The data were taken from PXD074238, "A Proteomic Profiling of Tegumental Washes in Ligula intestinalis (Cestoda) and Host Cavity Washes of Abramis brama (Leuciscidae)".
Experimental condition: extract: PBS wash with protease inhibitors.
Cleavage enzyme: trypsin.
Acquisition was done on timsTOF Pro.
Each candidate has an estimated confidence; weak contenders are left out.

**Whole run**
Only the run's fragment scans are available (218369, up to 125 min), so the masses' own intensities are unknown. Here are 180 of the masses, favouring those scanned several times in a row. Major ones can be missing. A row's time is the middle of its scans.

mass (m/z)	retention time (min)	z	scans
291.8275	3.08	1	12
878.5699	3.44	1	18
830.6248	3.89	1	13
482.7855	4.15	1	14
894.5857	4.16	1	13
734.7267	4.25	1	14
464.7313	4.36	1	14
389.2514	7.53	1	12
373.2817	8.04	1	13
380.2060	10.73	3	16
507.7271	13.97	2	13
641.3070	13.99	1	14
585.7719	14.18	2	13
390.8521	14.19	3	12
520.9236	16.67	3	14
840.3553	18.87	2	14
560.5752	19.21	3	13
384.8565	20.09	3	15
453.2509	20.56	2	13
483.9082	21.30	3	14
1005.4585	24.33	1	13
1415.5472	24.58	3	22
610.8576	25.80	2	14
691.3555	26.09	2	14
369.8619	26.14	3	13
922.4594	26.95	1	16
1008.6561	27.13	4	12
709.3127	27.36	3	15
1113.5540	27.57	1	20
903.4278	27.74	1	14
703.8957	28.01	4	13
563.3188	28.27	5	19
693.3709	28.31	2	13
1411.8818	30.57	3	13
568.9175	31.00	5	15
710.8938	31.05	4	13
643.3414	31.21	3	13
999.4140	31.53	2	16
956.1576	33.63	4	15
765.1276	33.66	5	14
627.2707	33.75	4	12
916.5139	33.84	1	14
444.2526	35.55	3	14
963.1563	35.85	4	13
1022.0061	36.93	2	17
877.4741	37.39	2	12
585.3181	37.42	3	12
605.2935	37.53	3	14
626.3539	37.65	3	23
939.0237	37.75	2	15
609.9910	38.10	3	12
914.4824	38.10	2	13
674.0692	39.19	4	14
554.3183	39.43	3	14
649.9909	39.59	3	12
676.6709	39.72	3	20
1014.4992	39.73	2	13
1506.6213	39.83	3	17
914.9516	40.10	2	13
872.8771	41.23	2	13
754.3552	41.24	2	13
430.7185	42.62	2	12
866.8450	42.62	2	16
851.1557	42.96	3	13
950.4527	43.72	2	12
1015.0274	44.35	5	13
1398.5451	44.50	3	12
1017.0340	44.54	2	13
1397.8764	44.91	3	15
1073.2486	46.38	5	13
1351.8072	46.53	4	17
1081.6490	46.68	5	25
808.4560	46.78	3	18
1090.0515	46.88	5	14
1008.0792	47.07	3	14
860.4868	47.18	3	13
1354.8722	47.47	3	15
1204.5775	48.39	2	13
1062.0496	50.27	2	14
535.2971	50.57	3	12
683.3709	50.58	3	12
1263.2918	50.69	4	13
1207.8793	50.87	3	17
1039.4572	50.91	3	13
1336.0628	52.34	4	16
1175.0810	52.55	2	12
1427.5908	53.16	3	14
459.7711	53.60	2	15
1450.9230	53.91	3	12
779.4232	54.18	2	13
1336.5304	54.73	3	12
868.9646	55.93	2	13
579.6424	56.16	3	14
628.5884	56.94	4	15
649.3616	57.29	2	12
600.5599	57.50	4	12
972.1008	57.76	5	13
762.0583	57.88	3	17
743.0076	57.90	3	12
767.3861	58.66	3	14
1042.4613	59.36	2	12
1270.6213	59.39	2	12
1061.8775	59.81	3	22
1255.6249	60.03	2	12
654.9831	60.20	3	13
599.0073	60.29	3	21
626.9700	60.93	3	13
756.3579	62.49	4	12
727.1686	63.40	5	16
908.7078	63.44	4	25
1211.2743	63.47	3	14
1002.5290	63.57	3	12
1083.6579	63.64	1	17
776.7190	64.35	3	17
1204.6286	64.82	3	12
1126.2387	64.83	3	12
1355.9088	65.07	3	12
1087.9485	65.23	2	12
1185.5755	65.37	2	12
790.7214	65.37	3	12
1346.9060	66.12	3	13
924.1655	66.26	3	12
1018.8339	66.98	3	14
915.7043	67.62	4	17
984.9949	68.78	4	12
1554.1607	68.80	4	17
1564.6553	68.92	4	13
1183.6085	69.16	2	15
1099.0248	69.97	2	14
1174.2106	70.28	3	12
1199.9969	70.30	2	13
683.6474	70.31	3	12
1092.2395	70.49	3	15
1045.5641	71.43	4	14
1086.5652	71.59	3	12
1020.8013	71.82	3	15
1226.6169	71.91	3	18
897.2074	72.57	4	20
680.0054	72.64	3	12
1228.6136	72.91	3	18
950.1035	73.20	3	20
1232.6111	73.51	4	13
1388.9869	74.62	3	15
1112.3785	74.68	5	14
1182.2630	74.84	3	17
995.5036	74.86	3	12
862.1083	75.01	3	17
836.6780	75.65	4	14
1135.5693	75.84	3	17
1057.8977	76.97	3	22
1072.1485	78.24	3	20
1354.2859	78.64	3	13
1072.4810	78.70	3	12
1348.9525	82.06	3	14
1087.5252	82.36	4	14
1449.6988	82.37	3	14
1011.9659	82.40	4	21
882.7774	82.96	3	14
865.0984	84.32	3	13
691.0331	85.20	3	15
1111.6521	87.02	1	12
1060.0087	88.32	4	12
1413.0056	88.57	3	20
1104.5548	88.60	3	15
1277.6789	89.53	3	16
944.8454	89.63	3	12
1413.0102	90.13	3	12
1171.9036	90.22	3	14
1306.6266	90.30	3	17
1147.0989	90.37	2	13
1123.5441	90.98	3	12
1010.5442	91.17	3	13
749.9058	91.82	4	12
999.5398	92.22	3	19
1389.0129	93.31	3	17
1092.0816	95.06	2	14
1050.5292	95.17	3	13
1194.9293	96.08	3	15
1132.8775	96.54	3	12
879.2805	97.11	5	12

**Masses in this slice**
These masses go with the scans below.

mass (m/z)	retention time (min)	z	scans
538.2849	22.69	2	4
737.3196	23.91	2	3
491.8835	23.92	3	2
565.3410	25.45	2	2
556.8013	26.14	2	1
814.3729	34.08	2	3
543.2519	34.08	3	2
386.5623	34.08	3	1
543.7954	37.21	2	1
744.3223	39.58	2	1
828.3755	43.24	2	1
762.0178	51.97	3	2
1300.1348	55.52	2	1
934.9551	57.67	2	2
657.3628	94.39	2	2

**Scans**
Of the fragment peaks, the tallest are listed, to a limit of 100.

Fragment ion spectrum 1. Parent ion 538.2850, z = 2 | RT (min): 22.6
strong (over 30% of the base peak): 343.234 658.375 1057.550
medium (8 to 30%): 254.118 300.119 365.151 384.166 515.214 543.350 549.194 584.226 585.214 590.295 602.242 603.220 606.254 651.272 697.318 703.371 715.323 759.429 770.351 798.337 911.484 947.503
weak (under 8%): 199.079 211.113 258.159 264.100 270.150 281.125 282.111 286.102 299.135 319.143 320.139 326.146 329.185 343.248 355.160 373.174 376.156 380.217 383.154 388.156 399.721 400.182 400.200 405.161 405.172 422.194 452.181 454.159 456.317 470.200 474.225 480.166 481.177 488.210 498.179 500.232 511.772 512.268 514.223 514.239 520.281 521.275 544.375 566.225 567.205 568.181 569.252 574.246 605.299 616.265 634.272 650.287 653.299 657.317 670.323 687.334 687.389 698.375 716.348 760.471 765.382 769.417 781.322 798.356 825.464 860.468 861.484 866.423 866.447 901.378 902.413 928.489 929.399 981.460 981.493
Assignments: y3+ 343.234; y4+ 456.317; y5+ 543.350; y6+ 658.375; y7+ 759.429; y7++ 380.217; y8+ 860.468; y9+ 947.503; b3-H2O+ 299.135; b3-NH3+ 300.119; b4-H2O+ 400.182; b5-H2O+ 515.214; b6-H2O+ 602.242; b6-NH3+ 603.220; b7-H2O+ 715.323; int STTD 405.161
Top hit: QSTTDSIPVK
Chance of being right: 99%

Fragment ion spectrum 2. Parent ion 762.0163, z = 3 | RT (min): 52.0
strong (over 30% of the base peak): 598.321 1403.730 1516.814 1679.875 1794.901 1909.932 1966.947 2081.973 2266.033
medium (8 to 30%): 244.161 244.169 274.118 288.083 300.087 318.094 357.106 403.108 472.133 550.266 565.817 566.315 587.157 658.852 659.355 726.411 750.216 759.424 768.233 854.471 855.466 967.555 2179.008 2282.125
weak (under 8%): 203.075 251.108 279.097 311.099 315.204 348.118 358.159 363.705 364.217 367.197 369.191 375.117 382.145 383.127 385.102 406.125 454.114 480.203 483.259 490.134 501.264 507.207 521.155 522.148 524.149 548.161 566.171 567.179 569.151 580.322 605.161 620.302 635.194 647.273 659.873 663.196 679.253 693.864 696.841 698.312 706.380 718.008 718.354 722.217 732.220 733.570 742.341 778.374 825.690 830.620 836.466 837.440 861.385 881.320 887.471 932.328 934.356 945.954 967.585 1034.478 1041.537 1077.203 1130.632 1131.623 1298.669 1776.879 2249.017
Assignments: none
Top hit: no reliable match

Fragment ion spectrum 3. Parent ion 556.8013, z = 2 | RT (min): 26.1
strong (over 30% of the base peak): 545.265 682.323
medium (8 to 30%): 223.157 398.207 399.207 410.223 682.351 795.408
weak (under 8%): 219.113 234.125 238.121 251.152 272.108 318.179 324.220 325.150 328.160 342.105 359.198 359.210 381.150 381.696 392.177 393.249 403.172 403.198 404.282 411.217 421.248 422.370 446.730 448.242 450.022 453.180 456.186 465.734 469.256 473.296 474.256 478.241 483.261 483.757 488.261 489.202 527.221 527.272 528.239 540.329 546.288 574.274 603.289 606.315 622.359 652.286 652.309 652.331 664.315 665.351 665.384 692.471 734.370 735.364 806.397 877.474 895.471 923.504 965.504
Assignments: y3+ 359.198; y5+ 545.265; y6+ 682.323; y7+ 795.408; y7++ 398.207; y9+ 965.504; y9++ 483.261; b2+ 219.113; b3+ 318.179; y5-NH3+ 528.239; y6-H2O+ 664.315; y9-H2O++ 474.256
Top hit: FAVLHGESPR
Chance of being right: 95%

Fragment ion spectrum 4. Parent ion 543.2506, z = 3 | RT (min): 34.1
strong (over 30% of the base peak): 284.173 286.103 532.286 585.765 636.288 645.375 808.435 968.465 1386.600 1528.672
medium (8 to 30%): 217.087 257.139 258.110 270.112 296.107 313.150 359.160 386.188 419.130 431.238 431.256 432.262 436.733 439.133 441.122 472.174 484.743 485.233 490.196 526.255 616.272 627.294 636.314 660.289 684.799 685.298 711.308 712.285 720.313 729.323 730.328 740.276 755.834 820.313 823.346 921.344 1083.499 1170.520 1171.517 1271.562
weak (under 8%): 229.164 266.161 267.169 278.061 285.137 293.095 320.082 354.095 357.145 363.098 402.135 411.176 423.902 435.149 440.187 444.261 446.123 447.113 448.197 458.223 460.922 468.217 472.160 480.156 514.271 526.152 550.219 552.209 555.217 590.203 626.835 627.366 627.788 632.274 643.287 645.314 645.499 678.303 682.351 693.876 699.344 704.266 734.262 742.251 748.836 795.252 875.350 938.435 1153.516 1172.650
Assignments: y2+ 284.173; y3+ 431.238; y4+ 532.286; y5+ 645.375; y6+ 808.435; y7+ 968.465; y7++ 484.743; y8+ 1083.499; y9+ 1170.520; y9++ 585.765; y10+ 1271.562; y10++ 636.288; y11+ 1386.600; y12++ 729.323; y13+ 1528.672; b5+ 458.223; b7+ 660.289; b8+ 820.313; y2-H2O+ 266.161; y4-H2O+ 514.271; y5-H2O+ 627.366; y9-NH3+ 1153.516; y10-H2O++ 627.294; y11-H2O++ 684.799; y11-NH3++ 685.298; y12-H2O++ 720.313; y13-H2O++ 755.834; int AAD 258.110; int SDC[Carbamidomethyl] 363.098; int DC[Carbamidomethyl]YL 552.209
Top hit: VAADTSDC[Carbamidomethyl]YLTFHK
Chance of being right: 99%

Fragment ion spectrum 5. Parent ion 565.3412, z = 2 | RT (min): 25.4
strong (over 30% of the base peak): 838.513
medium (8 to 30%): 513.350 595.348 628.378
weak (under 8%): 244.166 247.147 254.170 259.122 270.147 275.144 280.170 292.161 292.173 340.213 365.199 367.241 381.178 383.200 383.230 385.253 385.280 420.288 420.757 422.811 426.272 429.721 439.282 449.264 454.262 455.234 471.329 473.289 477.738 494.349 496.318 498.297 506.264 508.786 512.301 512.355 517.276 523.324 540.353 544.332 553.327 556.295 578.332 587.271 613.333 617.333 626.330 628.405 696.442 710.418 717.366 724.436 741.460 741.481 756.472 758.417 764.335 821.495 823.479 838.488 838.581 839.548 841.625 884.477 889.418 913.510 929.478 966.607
Assignments: y2+ 244.166; y4+ 513.350; y5+ 628.378; y6+ 741.460; y7+ 838.513; y8+ 966.607; b2+ 292.161; b5+ 617.333; y4-NH3+ 496.318; y6-NH3+ 724.436; y7-NH3+ 821.495; int KPLD 454.262
Top hit: YKPLDLRPK
Chance of being right: 99%

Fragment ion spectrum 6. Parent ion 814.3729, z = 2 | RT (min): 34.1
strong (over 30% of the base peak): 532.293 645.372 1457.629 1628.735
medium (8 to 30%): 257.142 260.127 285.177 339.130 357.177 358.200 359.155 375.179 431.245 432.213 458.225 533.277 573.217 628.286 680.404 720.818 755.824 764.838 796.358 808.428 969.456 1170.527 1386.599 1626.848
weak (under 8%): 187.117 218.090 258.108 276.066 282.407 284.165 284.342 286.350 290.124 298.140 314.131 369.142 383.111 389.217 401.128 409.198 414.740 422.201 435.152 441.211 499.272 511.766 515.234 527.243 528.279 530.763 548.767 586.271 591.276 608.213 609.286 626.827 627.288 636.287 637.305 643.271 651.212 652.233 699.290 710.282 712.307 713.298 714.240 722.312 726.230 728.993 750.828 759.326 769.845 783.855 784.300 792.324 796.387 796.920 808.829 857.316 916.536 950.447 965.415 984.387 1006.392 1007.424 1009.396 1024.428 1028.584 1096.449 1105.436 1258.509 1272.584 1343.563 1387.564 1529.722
Same neutral mass as scan 4, in a different charge state and at about the same time. Shared peaks include scan 4's b5+, y3+, y4+, y5+, y6+, y9+, y10++ and y11+.
Assignments: y3+ 431.245; y4+ 532.293; y5+ 645.372; y6+ 808.428; y9+ 1170.527; y10++ 636.287; y11+ 1386.599; y12+ 1457.629; y13++ 764.838; b4+ 357.177; b5+ 458.225; b10+ 1096.449; y7-H2O+ 950.447; y10-H2O++ 627.288; y12-NH3++ 720.818; y13-H2O++ 755.824; b6-H2O+ 527.243; int AAD 258.108; int AADT 359.155
Top hit: VAADTSDC[Carbamidomethyl]YLTFHK
Chance of being right: 99%

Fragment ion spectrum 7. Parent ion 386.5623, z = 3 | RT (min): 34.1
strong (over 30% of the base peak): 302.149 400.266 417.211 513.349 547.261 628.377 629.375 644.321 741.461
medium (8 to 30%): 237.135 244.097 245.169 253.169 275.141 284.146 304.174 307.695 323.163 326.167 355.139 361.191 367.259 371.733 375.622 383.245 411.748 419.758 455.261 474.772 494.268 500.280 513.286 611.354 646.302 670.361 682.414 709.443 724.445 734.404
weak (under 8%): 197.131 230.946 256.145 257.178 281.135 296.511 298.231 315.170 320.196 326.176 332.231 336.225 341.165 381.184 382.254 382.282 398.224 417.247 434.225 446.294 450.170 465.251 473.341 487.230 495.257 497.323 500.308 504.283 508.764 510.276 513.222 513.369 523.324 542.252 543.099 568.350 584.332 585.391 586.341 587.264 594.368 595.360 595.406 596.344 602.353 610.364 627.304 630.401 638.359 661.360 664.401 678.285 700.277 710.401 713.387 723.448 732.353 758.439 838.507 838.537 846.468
Compared with scan 5, this peptide measures about 28.00 Da heavier. Recurring here: scan 5's y4+, y5+, y6+ and y7+.
Assignments: y3+ 400.266; y4+ 513.349; y4++ 257.178; y5+ 628.377; y6+ 741.461; y7+ 838.507; y7++ 419.758; b3+ 417.211; b5++ 323.163; y3-H2O+ 382.254; y3-NH3+ 383.245; y5-H2O+ 610.364; y5-NH3+ 611.354; y6-H2O+ 723.448; b2-H2O+ 302.149; b5-H2O+ 627.304; int PLD 326.167
Top hit: [Formyl]-YKPLDLRPK
Chance of being right: 75%
Could also be: YK[Formyl]PLDLRPK 10%

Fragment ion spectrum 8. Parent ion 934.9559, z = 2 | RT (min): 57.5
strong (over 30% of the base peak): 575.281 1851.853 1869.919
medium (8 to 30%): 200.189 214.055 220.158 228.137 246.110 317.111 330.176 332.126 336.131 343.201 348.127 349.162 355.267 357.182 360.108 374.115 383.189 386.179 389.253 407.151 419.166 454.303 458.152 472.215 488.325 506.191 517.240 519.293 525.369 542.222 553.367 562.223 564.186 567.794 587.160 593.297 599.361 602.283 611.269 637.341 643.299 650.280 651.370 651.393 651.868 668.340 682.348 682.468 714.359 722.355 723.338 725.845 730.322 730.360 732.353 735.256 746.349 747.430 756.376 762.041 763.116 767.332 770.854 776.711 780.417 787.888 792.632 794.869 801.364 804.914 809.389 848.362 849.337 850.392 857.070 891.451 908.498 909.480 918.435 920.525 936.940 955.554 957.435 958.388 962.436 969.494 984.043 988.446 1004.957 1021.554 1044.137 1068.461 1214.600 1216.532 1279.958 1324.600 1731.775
Assignments: y3+ 389.253; y4+ 488.325; y5+ 651.393; y6+ 780.417; y7+ 908.498; y8+ 1021.554; y14++ 804.914; b3+ 348.127; b4+ 419.166; b5+ 506.191; b7+ 735.256; b8+ 848.362; y7-NH3+ 891.451
Top hit: MESASDNIIQEYVTLR
Chance of being right: 90%

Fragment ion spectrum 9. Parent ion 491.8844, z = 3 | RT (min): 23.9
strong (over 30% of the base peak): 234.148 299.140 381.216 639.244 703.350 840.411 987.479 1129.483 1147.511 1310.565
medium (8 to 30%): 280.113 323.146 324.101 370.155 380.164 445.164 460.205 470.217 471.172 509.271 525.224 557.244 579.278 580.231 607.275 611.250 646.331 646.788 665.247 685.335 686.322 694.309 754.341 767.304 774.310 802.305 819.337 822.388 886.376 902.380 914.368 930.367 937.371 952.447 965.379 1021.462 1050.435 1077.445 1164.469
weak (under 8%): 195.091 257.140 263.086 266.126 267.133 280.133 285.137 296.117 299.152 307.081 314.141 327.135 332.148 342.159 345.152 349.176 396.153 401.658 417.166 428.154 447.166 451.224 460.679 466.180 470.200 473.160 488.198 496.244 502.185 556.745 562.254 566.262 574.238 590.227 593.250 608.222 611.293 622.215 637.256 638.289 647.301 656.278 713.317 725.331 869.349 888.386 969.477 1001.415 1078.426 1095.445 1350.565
Assignments: y2+ 234.148; y3+ 381.216; y4+ 509.271; y5+ 646.331; y6+ 703.350; y7+ 840.411; y8+ 987.479; y9+ 1147.511; y10+ 1310.565; b2+ 327.135; b7+ 965.379; y6-H2O+ 685.335; y6-NH3+ 686.322; y7-H2O+ 822.388; y8-H2O+ 969.477; y9-H2O+ 1129.483; y10-H2O++ 646.788; a2+ 299.140; int FH-CO 257.140; int HQ 266.126; int FH 285.137; int GHQ 323.146; int YC[Carbamidomethyl] 324.101; int HGH 332.148; int FHG 342.159; int C[Carbamidomethyl]FH 445.164; int HGHQ 460.205; int GHQF 470.217; int YC[Carbamidomethyl]F 471.172; int C[Carbamidomethyl]FHG 502.185
Top hit: YYC[Carbamidomethyl]FHGHQFSK
Chance of being right: 99%

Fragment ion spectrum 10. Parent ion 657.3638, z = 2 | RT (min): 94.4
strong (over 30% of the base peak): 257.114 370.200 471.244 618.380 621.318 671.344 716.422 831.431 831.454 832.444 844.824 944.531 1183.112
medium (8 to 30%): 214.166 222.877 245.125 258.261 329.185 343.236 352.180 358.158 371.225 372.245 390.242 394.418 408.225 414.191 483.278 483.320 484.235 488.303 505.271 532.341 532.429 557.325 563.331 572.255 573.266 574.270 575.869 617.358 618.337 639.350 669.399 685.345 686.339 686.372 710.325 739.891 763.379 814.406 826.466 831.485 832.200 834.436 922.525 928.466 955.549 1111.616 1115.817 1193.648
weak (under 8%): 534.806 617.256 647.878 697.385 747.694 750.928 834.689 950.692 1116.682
Assignments: y5+ 617.358; y6+ 716.422; y7+ 831.454; y8+ 944.531; b2+ 257.114; b3+ 370.200; b4+ 483.278; b6+ 697.385; y3-H2O+ 371.225; y7-NH3+ 814.406; int LDEI 471.244
Top hit: [Formyl]-LDILDVLDEIK
Chance of being right: 85%

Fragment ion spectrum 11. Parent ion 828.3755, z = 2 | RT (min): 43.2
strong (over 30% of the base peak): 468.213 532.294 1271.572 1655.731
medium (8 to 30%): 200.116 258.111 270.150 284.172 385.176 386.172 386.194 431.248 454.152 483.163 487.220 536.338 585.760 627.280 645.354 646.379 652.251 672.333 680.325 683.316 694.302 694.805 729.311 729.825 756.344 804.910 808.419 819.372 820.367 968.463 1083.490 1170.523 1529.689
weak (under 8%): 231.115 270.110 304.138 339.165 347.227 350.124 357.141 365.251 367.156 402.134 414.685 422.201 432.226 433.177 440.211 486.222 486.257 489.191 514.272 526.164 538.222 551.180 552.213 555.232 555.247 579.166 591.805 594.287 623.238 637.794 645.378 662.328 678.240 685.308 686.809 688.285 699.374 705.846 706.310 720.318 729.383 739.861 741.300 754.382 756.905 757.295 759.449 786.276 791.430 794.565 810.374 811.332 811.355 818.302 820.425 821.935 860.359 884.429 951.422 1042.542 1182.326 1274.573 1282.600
Compared with scan 6, this peptide measures about 28.01 Da heavier. Recurring here: scan 6's y3+, y4+, y5+ and y9+. Moved by the same mass: that scan's b4+ to 385.176, b5+ to 486.222.
Assignments: y2+ 284.172; y3+ 431.248; y4+ 532.294; y5+ 645.378; y7+ 968.463; y8+ 1083.490; y9+ 1170.523; y9++ 585.760; y10+ 1271.572; y12++ 729.311; b4+ 385.176; b5+ 486.222; b7+ 688.285; y4-H2O+ 514.272; y7-NH3+ 951.422; y10-H2O++ 627.280; y12-H2O++ 720.318; b4-H2O+ 367.156; b5-H2O+ 468.213; b6-H2O+ 555.247; p-H2O++ 819.372; p+ 1655.731; int AAD 258.111; int SDC[Carbamidomethyl]Y 526.164; int DC[Carbamidomethyl]YL 552.213
Top hit: [Formyl]-VAADTSDC[Carbamidomethyl]YLTFHK
Chance of being right: 90%

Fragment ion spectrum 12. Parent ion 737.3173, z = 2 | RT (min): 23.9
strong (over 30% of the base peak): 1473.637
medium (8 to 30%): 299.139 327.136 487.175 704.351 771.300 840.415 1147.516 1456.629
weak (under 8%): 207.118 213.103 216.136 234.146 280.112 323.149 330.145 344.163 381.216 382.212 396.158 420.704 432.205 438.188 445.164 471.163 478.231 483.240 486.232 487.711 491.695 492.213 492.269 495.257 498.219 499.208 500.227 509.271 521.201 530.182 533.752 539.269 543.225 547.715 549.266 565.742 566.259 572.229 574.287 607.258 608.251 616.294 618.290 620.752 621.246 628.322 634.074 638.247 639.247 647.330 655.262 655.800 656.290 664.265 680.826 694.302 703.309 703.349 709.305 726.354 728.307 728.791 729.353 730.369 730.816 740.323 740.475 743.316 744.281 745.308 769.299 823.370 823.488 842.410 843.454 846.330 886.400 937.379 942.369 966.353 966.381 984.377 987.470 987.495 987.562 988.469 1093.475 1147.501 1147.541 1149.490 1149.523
The same neutral mass as scan 9, in a different charge state and at about the same time. Recurring here: that scan's b2+, y2+, y3+, y4+, y6+, y7+, y8+ and y9+.
Assignments: y2+ 234.146; y3+ 381.216; y4+ 509.271; y6+ 703.349; y7+ 840.415; y7++ 420.704; y8+ 987.470; y9+ 1147.516; y10++ 655.800; b2+ 327.136; b5+ 771.300; b9++ 620.752; b10++ 664.265; y2-H2O+ 216.136; y5-H2O+ 628.322; y7-NH3+ 823.370; y9-NH3++ 565.742; b10-H2O++ 655.262; a2+ 299.139; p-H2O++ 728.307; p+ 1473.637; int GHQ 323.149; int HQFS 500.227
Top hit: YYC[Carbamidomethyl]FHGHQFSK
Chance of being right: 99%

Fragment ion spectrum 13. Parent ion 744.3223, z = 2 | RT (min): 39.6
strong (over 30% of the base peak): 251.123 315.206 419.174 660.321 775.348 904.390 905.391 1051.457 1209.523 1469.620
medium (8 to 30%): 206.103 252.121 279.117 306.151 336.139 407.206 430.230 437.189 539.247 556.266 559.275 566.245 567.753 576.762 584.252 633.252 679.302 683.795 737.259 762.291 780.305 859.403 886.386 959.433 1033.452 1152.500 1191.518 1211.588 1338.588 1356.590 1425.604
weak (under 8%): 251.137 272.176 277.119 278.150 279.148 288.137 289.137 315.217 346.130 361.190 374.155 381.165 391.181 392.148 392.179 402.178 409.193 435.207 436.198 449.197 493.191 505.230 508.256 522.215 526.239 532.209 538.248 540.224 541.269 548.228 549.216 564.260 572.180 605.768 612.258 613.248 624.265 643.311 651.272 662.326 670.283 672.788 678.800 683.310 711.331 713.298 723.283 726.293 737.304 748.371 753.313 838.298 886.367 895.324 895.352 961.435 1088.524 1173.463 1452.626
Assignments: y3+ 315.206; y4+ 430.230; y5+ 559.275; y6+ 660.321; y7+ 775.348; y8+ 904.390; y9+ 1051.457; y9++ 526.239; y10+ 1152.500; y10++ 576.762; y11+ 1209.523; y12+ 1356.590; y12++ 678.800; b2+ 279.117; b3+ 336.139; b4+ 437.189; b5+ 584.252; b6+ 713.298; b10+ 1173.463; y5-H2O+ 541.269; y8-H2O+ 886.386; y9-H2O+ 1033.452; y10-H2O++ 567.753; y11-H2O+ 1191.518; y12-H2O+ 1338.588; y12-NH3++ 670.283; b4-H2O+ 419.174; b5-H2O+ 566.245; a2+ 251.123; a4+ 409.193; int FE 277.119; int FED 392.148; int TFED 493.191
Top hit: MFGTFEDTEDPAK
Chance of being right: 99%

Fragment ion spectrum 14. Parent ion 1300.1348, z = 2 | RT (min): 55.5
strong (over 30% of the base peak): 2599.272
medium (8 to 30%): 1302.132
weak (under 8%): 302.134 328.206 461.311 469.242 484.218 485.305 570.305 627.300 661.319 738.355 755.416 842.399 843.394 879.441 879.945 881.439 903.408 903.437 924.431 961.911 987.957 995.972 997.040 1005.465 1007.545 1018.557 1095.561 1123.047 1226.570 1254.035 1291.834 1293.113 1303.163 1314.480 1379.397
Assignments: none
Top hit: no peptide assigned

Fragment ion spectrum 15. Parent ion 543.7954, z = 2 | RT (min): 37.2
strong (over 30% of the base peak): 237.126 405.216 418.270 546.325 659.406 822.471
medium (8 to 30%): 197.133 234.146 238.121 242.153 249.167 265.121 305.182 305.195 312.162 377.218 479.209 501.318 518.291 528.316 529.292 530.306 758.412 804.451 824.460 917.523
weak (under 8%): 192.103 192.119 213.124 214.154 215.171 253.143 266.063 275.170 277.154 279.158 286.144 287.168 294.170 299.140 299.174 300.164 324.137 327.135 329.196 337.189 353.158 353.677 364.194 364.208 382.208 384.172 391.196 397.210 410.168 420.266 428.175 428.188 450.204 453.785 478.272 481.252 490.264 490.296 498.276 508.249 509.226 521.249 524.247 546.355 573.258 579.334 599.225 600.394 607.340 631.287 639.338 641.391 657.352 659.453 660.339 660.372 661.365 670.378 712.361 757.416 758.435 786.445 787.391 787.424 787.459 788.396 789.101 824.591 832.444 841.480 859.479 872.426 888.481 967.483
Assignments: y3+ 305.182; y4+ 418.270; y5+ 546.325; y6+ 659.406; y7+ 822.471; b2+ 265.121; b3+ 428.175; y3-H2O+ 287.168; y5-H2O+ 528.316; y5-NH3+ 529.292; y6-H2O+ 641.391; y7-H2O+ 804.451; b3-H2O+ 410.168; a2+ 237.126; int YI 277.154; int YY-CO 299.140; int YY 327.135; int YIQ 405.216
Top hit: TYYIQISAK
Chance of being right: 98%

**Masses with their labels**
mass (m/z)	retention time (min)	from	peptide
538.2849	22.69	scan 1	QSTTDSIPVK
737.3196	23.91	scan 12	YYC[Carbamidomethyl]FHGHQFSK
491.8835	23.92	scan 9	YYC[Carbamidomethyl]FHGHQFSK
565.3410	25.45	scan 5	YKPLDLRPK
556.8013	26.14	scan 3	FAVLHGESPR
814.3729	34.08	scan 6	VAADTSDC[Carbamidomethyl]YLTFHK
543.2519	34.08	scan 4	VAADTSDC[Carbamidomethyl]YLTFHK
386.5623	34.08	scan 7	[Formyl]-YKPLDLRPK (site uncertain)
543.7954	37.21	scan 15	TYYIQISAK
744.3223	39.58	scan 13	MFGTFEDTEDPAK
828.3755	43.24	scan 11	[Formyl]-VAADTSDC[Carbamidomethyl]YLTFHK
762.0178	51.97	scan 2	unknown
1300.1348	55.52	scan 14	unknown
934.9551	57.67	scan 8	MESASDNIIQEYVTLR
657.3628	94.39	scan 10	[Formyl]-LDILDVLDEIK